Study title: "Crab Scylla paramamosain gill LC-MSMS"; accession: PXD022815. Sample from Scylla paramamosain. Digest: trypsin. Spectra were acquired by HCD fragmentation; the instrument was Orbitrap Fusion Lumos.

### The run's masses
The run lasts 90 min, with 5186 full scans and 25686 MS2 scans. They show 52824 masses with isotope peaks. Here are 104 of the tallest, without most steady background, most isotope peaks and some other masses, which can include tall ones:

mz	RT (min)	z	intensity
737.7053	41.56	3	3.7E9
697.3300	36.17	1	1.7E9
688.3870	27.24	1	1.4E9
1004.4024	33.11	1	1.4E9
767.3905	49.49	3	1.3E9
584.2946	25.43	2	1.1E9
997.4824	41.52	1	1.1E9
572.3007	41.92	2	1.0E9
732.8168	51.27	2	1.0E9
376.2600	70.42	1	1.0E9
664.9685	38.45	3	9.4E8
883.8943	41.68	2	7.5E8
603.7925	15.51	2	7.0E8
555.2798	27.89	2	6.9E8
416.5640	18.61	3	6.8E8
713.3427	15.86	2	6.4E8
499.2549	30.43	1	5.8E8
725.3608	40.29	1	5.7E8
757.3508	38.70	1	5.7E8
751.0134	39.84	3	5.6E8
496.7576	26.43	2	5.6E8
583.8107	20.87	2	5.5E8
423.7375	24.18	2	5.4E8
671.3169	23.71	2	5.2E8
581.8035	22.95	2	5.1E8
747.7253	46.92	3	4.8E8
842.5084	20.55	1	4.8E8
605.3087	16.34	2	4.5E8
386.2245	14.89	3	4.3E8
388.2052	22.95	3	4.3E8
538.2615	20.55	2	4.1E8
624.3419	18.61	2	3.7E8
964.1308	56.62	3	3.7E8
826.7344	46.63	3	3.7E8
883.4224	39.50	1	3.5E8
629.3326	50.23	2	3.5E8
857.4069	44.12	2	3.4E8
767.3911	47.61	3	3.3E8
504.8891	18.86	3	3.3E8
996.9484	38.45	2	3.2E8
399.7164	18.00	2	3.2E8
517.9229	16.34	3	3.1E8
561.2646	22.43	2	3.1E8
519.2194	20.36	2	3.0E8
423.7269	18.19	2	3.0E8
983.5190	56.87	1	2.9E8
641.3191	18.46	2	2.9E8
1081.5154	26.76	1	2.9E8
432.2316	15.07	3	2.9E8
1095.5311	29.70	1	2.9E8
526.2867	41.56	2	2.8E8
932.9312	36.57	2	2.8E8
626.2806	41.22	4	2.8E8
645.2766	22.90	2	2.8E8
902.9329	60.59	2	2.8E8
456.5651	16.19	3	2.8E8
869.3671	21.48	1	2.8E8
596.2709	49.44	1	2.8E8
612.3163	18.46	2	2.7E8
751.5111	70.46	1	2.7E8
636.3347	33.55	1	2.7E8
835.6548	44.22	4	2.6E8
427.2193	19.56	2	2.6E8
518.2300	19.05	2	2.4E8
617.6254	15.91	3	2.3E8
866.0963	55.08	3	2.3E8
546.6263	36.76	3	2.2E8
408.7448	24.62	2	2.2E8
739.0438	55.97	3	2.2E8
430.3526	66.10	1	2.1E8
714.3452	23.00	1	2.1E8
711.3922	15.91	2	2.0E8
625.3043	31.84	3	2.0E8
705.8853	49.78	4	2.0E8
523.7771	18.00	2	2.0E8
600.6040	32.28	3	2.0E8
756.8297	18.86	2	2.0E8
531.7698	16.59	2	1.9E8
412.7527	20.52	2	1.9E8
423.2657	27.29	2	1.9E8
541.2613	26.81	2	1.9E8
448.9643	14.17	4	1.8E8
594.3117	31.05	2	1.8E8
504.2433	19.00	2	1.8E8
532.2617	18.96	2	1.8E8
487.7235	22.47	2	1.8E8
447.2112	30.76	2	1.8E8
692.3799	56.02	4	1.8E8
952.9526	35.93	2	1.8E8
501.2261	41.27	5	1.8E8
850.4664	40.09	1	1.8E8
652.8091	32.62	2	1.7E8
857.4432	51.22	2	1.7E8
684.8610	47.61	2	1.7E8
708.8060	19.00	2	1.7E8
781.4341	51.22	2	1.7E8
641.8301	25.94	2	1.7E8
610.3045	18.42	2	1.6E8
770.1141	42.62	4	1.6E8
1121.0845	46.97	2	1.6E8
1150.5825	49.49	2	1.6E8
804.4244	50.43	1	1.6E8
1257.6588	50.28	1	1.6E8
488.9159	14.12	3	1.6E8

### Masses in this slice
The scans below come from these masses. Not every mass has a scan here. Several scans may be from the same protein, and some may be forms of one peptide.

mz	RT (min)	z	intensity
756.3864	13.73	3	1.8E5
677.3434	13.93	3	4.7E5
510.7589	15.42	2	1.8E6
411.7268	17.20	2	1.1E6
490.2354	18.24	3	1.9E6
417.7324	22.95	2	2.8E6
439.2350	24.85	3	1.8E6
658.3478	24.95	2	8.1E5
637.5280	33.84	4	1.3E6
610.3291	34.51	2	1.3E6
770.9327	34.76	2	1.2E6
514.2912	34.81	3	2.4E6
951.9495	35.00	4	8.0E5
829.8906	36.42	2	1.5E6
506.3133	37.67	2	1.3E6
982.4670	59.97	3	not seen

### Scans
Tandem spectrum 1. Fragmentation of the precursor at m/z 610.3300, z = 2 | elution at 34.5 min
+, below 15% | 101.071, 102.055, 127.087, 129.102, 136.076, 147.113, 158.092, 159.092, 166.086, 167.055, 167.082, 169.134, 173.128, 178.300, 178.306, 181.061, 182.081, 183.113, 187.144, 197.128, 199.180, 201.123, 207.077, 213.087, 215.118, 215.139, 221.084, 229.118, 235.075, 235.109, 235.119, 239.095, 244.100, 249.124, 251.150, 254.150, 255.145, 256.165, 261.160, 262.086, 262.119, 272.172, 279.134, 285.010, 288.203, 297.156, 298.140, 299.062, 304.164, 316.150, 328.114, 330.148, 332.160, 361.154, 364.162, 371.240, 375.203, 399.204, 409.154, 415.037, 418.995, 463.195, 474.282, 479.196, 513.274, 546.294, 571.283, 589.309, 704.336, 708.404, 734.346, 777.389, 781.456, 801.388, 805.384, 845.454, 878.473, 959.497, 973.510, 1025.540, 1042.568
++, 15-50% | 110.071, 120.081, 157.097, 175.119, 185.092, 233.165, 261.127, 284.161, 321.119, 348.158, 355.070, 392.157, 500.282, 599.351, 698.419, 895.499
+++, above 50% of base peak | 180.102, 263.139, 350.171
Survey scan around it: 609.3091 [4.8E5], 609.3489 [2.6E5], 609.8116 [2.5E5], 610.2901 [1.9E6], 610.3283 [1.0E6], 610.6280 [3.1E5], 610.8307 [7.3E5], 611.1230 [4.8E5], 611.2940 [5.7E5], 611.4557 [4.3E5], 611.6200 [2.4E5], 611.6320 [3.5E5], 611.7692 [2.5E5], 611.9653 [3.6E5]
Peaks accounted for:
102.06: E immonium
120.08: F immonium
158.09: y1-NH3
175.12: y1
233.17: a2
255.15: y2-NH3
261.16: b2
272.17: y2
371.24: y3
375.20: b3
500.28: y4
599.35: y5
698.42: y6
781.46: y7-CH4SO
845.45: y7
895.50: y8-CH4SO
959.50: y8
1042.57: y9-CH4SO
Call: IFNM(ox)VVEVPR
Posterior probability: 0.99
Source protein: inorganic diphosphatase (D2DSR7)

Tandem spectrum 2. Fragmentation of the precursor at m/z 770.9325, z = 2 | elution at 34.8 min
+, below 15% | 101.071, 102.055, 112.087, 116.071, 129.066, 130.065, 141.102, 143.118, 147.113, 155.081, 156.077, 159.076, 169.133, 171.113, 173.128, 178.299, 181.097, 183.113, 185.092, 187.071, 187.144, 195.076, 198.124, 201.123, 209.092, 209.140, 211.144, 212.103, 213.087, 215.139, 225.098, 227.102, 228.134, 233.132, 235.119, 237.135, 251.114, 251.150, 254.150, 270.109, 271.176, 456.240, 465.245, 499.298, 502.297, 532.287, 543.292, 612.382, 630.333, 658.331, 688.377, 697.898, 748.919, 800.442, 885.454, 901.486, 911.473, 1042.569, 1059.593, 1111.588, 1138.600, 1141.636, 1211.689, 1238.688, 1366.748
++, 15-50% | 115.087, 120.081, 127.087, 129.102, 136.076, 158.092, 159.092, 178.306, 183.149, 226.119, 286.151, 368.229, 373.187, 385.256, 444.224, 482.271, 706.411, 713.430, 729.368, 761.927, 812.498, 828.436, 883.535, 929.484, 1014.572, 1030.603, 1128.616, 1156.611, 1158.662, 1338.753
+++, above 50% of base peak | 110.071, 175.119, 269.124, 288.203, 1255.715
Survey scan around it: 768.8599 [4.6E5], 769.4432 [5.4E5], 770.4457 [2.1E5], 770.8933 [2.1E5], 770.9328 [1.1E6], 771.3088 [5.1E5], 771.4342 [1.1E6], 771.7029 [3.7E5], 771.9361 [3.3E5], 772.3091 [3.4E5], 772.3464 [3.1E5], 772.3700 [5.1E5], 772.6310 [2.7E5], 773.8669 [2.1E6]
Peaks accounted for:
101.07: Q immonium
102.06: a1
112.09: R-NH3 immonium
120.08: F immonium
143.12: AV-CO internal
158.09: y1-NH3
171.11: AV internal
173.13: VT-CO internal
175.12: y1
183.11: VT-H2O internal
183.15: PI-CO internal
187.14: TL-CO internal
198.12: PQ-CO internal
201.12: VT internal
211.14: PI internal
212.10: NP internal
215.14: TL internal
226.12: PQ internal
228.13: LN internal
269.12: b2-NH3
271.18: y2-NH3
286.15: b2
288.20: y2
368.23: y3-NH3
373.19: PQF internal
385.26: y3
444.22: PQFA internal
456.24: b8-H2O^2
465.25: b8^2
482.27: y4-NH3
499.30: y4
543.29: PQFAV internal
612.38: y5
630.33: a5
658.33: b5
697.90: y12-NH3^2
706.41: y12^2
713.43: y6
729.37: b6
761.93: precursor-H2O^2
800.44: a7
812.50: y7
828.44: b7
883.54: y8
901.49: a8
911.47: b8-H2O
929.48: b8
1014.57: a9
1030.60: y9
1042.57: b9
1128.62: a10
1138.60: b10-H2O
1141.64: y10-NH3
1156.61: b10
1158.66: y10
1238.69: y11-NH3
1255.72: y11
1338.75: a12
1366.75: b12
Call: ERPQFAVTLNPIR
Posterior probability: 0.99
Source protein: Thrombospondin-like N-terminal domain-containing protein (O3P69_007548, A0AAW0V070)

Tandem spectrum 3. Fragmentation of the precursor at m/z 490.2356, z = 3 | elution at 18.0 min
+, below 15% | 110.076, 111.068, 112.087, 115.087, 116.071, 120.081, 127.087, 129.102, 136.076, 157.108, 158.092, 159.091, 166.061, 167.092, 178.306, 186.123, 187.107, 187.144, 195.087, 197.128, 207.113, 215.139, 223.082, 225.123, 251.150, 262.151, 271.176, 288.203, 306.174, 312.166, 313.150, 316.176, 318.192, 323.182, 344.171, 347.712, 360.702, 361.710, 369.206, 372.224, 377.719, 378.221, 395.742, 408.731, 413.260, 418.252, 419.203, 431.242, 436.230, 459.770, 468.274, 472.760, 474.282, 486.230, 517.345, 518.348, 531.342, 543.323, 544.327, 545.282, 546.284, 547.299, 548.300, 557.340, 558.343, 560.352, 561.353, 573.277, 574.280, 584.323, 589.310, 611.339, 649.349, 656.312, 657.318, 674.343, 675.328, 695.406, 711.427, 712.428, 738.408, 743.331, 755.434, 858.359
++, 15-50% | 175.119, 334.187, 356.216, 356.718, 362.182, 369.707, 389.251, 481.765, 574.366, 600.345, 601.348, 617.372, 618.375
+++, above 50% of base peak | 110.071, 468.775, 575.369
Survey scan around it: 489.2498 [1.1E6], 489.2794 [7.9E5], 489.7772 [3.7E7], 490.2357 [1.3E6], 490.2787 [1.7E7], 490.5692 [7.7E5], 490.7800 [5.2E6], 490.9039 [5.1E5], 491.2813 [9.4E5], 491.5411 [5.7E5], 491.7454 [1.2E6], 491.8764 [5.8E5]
Peaks accounted for:
110.07: H immonium
112.09: R-NH3 immonium
157.11: y1-H2O
158.09: y1-NH3
159.09: W immonium
175.12: y1
187.11: a2
271.18: y2-NH3
288.20: y2
306.17: y4^2
419.20: y6-H2O^2
474.28: y3
486.23: b4
611.34: y4
743.33: b6
858.36: b7
Call: DVRDQEDHWIR
Posterior probability: 0.85
Other candidates: something unlisted, 0.15
Source protein: Acireductone dioxygenase (O3P69_000518, A0AAW0UTM3)

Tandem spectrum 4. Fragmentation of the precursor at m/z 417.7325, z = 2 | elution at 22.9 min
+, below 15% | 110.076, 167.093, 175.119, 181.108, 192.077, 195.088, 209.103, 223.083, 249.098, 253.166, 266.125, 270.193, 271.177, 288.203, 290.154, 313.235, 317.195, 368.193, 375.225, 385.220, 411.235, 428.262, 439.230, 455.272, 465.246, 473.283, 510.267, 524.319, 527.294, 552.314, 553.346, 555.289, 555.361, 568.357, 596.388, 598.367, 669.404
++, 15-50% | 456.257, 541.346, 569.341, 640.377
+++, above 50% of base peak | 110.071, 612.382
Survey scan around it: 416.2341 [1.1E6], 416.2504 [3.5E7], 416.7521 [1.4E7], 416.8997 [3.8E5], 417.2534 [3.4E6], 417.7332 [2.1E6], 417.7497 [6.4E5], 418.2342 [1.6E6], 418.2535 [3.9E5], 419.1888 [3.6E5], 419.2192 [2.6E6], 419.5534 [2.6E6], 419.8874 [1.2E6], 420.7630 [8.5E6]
Peaks accounted for:
110.07: H immonium
175.12: y1
249.10: b2-NH3
266.13: b2
439.23: y4-NH3
456.26: y4
552.31: y5-NH3
569.34: y5
Call: HQLSPPR
Posterior probability: 0.75
Other candidates: something unlisted, 0.25
Source protein: Acireductone dioxygenase (O3P69_000518, A0AAW0UTM3), if the peptide is right

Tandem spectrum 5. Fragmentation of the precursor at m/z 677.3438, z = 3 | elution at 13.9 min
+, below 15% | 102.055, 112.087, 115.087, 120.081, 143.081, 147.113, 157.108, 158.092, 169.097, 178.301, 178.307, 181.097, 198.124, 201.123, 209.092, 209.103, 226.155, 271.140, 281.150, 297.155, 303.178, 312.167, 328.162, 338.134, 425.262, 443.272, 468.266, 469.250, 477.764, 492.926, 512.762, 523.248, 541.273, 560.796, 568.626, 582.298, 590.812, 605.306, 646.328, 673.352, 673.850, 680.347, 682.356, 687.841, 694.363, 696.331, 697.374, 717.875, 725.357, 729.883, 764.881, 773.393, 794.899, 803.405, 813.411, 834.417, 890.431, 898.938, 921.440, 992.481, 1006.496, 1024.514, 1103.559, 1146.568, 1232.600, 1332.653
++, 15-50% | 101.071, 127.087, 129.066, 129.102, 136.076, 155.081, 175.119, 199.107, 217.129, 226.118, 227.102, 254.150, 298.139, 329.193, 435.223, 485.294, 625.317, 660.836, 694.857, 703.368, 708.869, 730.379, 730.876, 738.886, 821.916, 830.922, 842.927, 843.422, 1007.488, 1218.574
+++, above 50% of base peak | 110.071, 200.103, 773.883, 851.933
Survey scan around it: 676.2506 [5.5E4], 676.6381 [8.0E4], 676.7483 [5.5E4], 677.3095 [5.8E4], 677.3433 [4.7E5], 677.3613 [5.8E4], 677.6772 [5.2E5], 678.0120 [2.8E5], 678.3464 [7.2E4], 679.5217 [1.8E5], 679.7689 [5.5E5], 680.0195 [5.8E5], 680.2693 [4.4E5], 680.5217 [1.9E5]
Peaks accounted for:
101.07: a2
102.06: E immonium
112.09: R-NH3 immonium
129.07: b2
157.11: y1-H2O
158.09: y1-NH3
175.12: y1
200.10: b3
271.14: AAQ internal
297.16: AQP internal
298.14: PEA internal
312.17: y3-NH3
328.16: b4
329.19: y3
468.27: y4-NH3
469.25: y8-NH3^2
477.76: y8^2
485.29: y4
523.25: PEAPQ internal
582.30: y10-NH3^2
590.81: y10^2
646.33: y11-NH3^2
680.35: y6-NH3
694.36: y12-H2O^2
694.86: y12-NH3^2
696.33: PETRPD internal
697.37: y6
703.37: y12^2
729.88: y13-H2O^2
730.38: y13-NH3^2
730.88: y13-NH3^2 isotope
738.89: y13^2
794.90: y14-NH3^2
803.41: y14^2
842.93: y15-H2O^2
843.42: y15-NH3^2
851.93: y15^2
Call: GAAQPEAPQPETRPDRPGR
Posterior probability: 0.99
Source protein: Calponin-homology (CH) domain-containing protein (O3P69_019218, A0AAW0SWZ8)

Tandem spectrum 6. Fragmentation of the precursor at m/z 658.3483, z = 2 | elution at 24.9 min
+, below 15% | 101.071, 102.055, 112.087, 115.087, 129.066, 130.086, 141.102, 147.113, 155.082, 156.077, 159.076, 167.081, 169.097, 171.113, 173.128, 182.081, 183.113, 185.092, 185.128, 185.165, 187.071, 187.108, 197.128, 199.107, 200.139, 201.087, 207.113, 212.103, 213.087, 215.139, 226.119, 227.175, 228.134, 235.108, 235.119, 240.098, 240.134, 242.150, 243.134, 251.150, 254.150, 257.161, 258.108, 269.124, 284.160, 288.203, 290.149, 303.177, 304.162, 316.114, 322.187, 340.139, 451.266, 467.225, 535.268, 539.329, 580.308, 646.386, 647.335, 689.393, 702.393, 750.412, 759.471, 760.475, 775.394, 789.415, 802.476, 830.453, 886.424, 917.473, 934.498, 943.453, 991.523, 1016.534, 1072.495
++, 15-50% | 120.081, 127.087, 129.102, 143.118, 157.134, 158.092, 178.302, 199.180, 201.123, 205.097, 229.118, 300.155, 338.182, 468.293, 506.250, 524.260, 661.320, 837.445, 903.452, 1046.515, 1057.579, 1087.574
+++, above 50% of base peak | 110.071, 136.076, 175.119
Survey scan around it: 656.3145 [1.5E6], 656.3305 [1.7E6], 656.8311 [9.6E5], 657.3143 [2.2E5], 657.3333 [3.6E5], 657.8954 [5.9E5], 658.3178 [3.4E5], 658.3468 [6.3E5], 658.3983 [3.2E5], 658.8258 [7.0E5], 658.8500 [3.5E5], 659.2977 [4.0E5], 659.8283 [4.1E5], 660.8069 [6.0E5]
Peaks accounted for:
101.07: Q immonium
102.06: E immonium
112.09: R-NH3 immonium
158.09: y1-NH3
175.12: y1
201.12: a2
229.12: b2
300.16: b3
304.16: y2
647.34: y5
775.39: y6
886.42: y7-NH3
903.45: y7
1016.53: y8
1087.57: y9
Call: VEALQQTLEER
Posterior probability: 0.99
Source protein: CUB domain-containing protein (O3P69_014412, A0AAW0TB83)

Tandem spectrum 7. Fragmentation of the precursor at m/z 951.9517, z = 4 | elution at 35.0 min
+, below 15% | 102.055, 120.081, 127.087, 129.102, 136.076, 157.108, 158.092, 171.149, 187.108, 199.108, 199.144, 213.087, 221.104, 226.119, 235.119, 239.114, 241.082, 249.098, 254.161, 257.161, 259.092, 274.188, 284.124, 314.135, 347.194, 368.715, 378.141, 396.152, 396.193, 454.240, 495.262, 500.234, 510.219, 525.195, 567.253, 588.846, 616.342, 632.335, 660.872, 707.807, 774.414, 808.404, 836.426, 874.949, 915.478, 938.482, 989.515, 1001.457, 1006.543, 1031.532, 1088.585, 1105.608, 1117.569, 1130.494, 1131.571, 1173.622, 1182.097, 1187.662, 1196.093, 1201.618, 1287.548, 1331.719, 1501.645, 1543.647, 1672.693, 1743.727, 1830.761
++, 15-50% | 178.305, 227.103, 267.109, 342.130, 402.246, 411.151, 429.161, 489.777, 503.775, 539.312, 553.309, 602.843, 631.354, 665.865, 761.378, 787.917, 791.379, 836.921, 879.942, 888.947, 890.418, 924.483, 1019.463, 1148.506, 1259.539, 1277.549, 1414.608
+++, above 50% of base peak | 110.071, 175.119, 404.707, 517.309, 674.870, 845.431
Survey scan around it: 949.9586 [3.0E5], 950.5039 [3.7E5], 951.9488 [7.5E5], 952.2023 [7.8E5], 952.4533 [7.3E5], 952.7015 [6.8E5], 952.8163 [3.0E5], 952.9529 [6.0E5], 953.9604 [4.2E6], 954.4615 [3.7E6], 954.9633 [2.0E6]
Peaks accounted for:
102.06: E immonium
110.07: H immonium
157.11: y1-H2O
158.09: y1-NH3
171.15: VV-CO internal
175.12: y1
187.11: SV internal
199.11: PE-CO internal
199.14: VV internal
227.10: PE internal
239.11: EH-CO internal
241.08: EE-H2O internal
249.10: EH-H2O internal
254.16: b2
257.16: y2-NH3
259.09: EE internal
267.11: EH internal
274.19: y2
314.14: SPE internal
342.13: PED internal
347.19: b6^2
378.14: EEH-H2O internal
396.15: EEH internal
396.19: b7-NH3^2
404.71: b7^2
429.16: SPED internal
454.24: b8^2
495.26: b9-NH3^2
503.78: b9^2
517.31: y5
525.20: EEHE internal
553.31: b10^2
602.84: b11^2
631.35: b12^2
632.34: y6
665.87: b13-H2O^2
674.87: b13^2
707.81: y12^2
761.38: y7
787.92: b15^2
791.38: b7-NH3
808.40: b7
836.43: b16-H2O^2
836.92: b16-NH3^2
845.43: b16^2
879.94: b17-H2O^2
888.95: b17^2
890.42: y8
938.48: b18^2
989.52: b9-NH3
1001.46: y9-H2O
1006.54: b9
1019.46: y9
1031.53: b20^2
1088.59: b10-NH3
1105.61: b10
1130.49: y10-H2O
1131.57: b22^2
1148.51: y10
1187.66: b11-NH3
1196.09: b23^2
1259.54: y11-H2O
1277.55: y11
1414.61: y12
1543.65: y13
1672.69: y14
1743.73: y15
1830.76: y16
Call: RPGRPEDVVVVGSPEDSVVSAEEHEEEEEDGSVVR
Posterior probability: 0.99
Source protein: Calponin-homology (CH) domain-containing protein (O3P69_019218, A0AAW0SWZ8)

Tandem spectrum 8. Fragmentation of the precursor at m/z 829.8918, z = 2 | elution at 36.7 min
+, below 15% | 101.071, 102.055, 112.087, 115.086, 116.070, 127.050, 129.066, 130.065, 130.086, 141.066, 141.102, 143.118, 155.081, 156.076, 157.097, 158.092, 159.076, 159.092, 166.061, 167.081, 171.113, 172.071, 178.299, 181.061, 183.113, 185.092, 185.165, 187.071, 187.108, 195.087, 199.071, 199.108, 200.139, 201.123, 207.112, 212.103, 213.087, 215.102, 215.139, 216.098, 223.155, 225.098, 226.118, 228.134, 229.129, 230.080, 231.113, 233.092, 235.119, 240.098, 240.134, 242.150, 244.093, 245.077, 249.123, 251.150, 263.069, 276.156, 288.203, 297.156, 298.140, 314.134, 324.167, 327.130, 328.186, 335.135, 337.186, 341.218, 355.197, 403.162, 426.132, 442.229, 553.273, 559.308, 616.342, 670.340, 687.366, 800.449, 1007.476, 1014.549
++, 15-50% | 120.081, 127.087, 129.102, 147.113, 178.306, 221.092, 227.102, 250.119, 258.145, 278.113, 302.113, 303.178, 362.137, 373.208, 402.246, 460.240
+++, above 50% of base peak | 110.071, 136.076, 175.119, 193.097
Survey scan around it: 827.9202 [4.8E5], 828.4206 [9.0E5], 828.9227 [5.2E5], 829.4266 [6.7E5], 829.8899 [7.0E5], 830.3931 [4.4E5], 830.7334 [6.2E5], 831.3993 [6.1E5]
Peaks accounted for:
101.07: Q immonium
102.06: E immonium
129.10: y1-H2O
130.09: y1-NH3
136.08: Y immonium
147.11: y1
193.10: a2
221.09: b2
258.15: y2-H2O
276.16: y2
314.13: SPE internal
328.19: DVI internal
335.14: b3
341.22: VIQ internal
355.20: y3-H2O
362.14: M(ox)DV internal
373.21: y3
426.13: YM(ox)D internal
442.23: y4-H2O
460.24: y4
559.31: y5
670.34: y6-NH3
687.37: y6
800.45: y7
1014.55: y9
Call: GYNYM(ox)DVIQVSPEK
Posterior probability: 0.99
Source protein: Acireductone dioxygenase (O3P69_000518, A0AAW0UTM3)

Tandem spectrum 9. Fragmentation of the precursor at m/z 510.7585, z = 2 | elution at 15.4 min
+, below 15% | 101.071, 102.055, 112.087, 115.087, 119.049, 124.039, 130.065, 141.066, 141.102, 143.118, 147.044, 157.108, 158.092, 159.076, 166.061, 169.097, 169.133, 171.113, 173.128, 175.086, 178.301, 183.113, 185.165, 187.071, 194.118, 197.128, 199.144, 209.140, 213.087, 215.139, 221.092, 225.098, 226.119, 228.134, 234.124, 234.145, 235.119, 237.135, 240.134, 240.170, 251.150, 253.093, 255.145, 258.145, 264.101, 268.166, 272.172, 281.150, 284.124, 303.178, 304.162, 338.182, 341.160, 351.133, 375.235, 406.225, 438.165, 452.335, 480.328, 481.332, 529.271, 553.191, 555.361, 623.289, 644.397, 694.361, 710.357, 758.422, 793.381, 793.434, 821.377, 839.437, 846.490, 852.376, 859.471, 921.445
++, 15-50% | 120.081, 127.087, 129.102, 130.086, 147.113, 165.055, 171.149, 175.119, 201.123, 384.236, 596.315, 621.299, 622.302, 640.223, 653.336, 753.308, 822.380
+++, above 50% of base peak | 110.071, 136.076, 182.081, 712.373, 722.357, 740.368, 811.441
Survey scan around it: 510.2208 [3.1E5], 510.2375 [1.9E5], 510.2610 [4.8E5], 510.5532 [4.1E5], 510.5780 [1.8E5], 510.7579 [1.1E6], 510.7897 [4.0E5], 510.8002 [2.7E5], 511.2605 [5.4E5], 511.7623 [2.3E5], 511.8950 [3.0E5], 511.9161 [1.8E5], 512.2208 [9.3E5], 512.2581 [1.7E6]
Peaks accounted for:
101.07: Q immonium
112.09: R-NH3 immonium
136.08: Y immonium
182.08: y1
228.13: b2
281.15: y2
384.24: b3
596.32: b5
653.34: b6
712.37: a7
722.36: b7-H2O
740.37: b7
793.38: y7
811.44: a8
839.44: b8
921.45: y8
Call: VQRPDGSVY
Posterior probability: 0.99
Source protein: Calponin-homology (CH) domain-containing protein (O3P69_019218, A0AAW0SWZ8)

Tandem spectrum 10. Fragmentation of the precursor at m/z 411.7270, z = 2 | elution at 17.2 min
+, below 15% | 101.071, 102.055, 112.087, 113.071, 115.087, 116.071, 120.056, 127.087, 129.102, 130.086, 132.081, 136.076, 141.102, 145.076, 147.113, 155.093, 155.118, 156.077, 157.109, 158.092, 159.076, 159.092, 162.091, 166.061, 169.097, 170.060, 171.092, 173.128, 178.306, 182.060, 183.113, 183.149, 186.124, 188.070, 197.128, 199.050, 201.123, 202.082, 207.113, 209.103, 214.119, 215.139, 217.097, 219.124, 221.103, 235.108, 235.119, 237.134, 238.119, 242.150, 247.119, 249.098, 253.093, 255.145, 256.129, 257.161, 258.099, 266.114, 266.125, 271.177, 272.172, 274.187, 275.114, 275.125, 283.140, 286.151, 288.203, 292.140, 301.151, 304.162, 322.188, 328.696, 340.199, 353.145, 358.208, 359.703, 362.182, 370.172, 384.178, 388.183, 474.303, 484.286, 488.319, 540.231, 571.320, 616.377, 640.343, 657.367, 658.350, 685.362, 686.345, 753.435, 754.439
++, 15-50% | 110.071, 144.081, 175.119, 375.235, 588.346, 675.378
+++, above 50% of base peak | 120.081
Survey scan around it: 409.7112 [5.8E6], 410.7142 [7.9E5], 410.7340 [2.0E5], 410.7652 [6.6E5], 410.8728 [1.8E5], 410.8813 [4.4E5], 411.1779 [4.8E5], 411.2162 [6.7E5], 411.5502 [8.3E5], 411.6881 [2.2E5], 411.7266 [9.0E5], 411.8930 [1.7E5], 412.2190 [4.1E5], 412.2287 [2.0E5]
Peaks accounted for:
112.09: R-NH3 immonium
120.08: F immonium
157.11: y1-H2O
158.09: y1-NH3
173.13: SI-CO internal
175.12: y1
183.11: SI-H2O internal
186.12: NV-CO internal
201.12: SI internal
202.08: SN internal
207.11: a2
214.12: NV internal
217.10: b2-H2O
235.11: b2
271.18: y2-NH3
283.14: SNV-H2O internal
288.20: y2
301.15: SNV internal
358.21: y3-NH3
375.24: y3
388.18: SNVS internal
474.30: y4
571.32: y5-NH3
588.35: y5
657.37: y6-H2O
658.35: y6-NH3
675.38: y6
Call: FSNVSIR
Posterior probability: 0.99
Source protein: Small ribosomal subunit protein uS9 (O3P69_017658, A0AAW0U011)

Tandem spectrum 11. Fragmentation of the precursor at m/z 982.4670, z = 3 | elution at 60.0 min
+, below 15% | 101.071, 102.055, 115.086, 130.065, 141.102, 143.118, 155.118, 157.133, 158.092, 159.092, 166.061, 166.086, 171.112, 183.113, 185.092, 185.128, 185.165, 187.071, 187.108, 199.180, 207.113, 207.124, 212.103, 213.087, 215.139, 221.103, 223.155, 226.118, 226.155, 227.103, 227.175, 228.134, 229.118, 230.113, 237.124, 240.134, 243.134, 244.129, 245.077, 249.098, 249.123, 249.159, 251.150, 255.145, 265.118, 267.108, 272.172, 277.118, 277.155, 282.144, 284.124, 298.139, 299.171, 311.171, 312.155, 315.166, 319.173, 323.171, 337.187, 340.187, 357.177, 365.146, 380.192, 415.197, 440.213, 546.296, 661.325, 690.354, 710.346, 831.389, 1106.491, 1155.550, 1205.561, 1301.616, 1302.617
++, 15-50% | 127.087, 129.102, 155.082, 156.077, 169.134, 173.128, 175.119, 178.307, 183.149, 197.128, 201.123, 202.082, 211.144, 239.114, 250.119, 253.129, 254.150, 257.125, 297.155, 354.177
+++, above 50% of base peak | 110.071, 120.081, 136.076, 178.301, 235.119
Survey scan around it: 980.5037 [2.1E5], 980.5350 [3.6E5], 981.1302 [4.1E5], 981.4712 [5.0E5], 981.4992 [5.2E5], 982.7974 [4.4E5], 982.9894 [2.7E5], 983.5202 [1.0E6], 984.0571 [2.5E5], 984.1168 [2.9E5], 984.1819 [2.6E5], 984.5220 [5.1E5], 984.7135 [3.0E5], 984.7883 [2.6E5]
Peaks accounted for: no ion series assigned
Call: no reliable match

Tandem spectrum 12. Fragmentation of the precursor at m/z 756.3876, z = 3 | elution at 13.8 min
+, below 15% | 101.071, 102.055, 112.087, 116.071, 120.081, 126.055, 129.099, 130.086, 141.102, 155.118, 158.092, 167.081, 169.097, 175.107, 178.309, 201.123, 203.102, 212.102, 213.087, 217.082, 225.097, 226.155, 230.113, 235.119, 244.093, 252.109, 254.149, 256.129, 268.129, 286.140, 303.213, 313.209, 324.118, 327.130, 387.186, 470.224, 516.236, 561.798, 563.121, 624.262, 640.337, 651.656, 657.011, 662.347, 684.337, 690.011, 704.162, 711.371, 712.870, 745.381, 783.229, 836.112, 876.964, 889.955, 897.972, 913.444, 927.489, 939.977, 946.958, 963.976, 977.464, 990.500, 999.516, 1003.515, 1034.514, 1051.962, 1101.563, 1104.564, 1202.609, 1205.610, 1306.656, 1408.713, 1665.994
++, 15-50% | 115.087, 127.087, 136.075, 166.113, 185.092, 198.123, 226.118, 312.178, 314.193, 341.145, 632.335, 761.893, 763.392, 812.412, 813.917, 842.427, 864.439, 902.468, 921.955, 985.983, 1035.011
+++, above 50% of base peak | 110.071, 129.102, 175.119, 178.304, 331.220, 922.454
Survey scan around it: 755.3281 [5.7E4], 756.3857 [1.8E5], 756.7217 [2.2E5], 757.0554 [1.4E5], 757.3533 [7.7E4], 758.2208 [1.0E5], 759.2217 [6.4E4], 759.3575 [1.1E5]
Peaks accounted for:
101.07: Q immonium
112.09: R-NH3 immonium
158.09: y1-NH3
166.11: y2^2
175.12: y1
313.21: y2-H2O
314.19: y2-NH3
331.22: y2
341.15: PQD internal
387.19: ATVD internal
662.35: y12^2
690.01: y19^3
712.87: y13^2
763.39: y14^2
813.92: y15^2
864.44: y16^2
902.47: y8-NH3
913.44: y17-NH3^2
921.96: y17^2
922.45: y17^2 isotope
977.46: y18-NH3^2
985.98: y18^2
1003.52: y9-NH3
1034.51: y19^2
1035.01: y19^2 isotope
1104.56: y10-NH3
1205.61: y11-NH3
1306.66: y12-NH3
Call: KAPQDTTTTTTTTTTATVDRR
Posterior probability: 0.99
Source protein: Calponin-homology (CH) domain-containing protein (O3P69_019218, A0AAW0SWZ8)

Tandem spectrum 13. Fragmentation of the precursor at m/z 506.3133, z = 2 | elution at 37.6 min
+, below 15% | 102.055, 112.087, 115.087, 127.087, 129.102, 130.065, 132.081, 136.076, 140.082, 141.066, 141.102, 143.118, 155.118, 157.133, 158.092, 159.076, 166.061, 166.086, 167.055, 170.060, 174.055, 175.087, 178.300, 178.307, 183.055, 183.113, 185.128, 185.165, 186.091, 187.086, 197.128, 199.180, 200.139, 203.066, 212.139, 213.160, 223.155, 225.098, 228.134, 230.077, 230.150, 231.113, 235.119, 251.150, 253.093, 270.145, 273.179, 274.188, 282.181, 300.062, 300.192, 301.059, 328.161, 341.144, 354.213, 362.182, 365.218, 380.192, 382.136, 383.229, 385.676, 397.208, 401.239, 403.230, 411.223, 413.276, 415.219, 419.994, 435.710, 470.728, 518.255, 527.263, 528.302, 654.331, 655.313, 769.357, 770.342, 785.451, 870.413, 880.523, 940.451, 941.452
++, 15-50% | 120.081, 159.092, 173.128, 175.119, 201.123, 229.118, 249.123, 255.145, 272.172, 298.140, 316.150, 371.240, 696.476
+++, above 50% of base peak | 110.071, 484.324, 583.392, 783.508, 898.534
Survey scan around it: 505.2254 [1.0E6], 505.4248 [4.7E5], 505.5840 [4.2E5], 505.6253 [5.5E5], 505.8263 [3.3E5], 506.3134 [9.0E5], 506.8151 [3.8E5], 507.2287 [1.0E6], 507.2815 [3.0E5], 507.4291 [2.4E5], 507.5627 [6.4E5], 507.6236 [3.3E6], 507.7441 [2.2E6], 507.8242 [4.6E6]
Peaks accounted for:
112.09: R-NH3 immonium
158.09: y1-NH3
175.12: y1
199.18: a2
255.15: y2-NH3
272.17: y2
354.21: y3-NH3
371.24: y3
413.28: b4
785.45: y7
880.52: y8-H2O
898.53: y8
Call: LLSVLDVPR
Posterior probability: 0.55
Other candidates: LLSVDLVPR, 0.20; something unlisted, 0.25
The peaks leave doubt about the order of one residue pair.
Source protein: Hexosyltransferase (O3P69_003010, A0AAW0UIQ5), if the peptide is right

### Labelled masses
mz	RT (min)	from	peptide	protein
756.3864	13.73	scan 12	KAPQDTTTTTTTTTTATVDRR	Calponin-homology (CH) domain-containing protein (A0AAW0SWZ8)
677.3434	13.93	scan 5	GAAQPEAPQPETRPDRPGR	Calponin-homology (CH) domain-containing protein (A0AAW0SWZ8)
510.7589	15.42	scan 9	VQRPDGSVY	Calponin-homology (CH) domain-containing protein (A0AAW0SWZ8)
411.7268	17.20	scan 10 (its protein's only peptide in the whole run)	FSNVSIR	Small ribosomal subunit protein uS9 (A0AAW0U011) (rests on one peptide)
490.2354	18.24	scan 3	DVRDQEDHWIR	Acireductone dioxygenase (A0AAW0UTM3)
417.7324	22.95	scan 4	HQLSPPR (uncertain)	Acireductone dioxygenase (A0AAW0UTM3), if the peptide is right
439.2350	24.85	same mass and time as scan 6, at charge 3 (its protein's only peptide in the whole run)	VEALQQTLEER	CUB domain-containing protein (A0AAW0TB83) (rests on one peptide)
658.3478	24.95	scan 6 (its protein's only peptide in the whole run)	VEALQQTLEER	CUB domain-containing protein (A0AAW0TB83) (rests on one peptide)
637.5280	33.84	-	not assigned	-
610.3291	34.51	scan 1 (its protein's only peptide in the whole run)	IFNM(ox)VVEVPR	inorganic diphosphatase (D2DSR7) (rests on one peptide)
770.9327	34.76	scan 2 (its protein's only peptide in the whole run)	ERPQFAVTLNPIR	Thrombospondin-like N-terminal domain-containing protein (A0AAW0V070) (rests on one peptide)
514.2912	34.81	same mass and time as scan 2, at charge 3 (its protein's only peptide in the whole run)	ERPQFAVTLNPIR	Thrombospondin-like N-terminal domain-containing protein (A0AAW0V070) (rests on one peptide)
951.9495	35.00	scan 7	RPGRPEDVVVVGSPEDSVVSAEEHEEEEEDGSVVR	Calponin-homology (CH) domain-containing protein (A0AAW0SWZ8)
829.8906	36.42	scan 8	GYNYM(ox)DVIQVSPEK	Acireductone dioxygenase (A0AAW0UTM3)
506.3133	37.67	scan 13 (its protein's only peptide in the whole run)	LLSVLDVPR (uncertain)	Hexosyltransferase (A0AAW0UIQ5), if the peptide is right (rests on one peptide)
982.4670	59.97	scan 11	not assigned	-

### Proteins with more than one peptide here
- Scans 3 and 8: 2 peptides of Acireductone dioxygenase (O3P69_000518, A0AAW0UTM3). These scans cover residues 116-129 and 162-172 of its 238 residues. Scan 4 may belong here too.
- Scans 5, 7, 9 and 12: 4 peptides of Calponin-homology (CH) domain-containing protein (O3P69_019218, A0AAW0SWZ8). These scans cover residues 866-874, 955-989, 1988-2006 and 2685-2705 of its 3357 residues.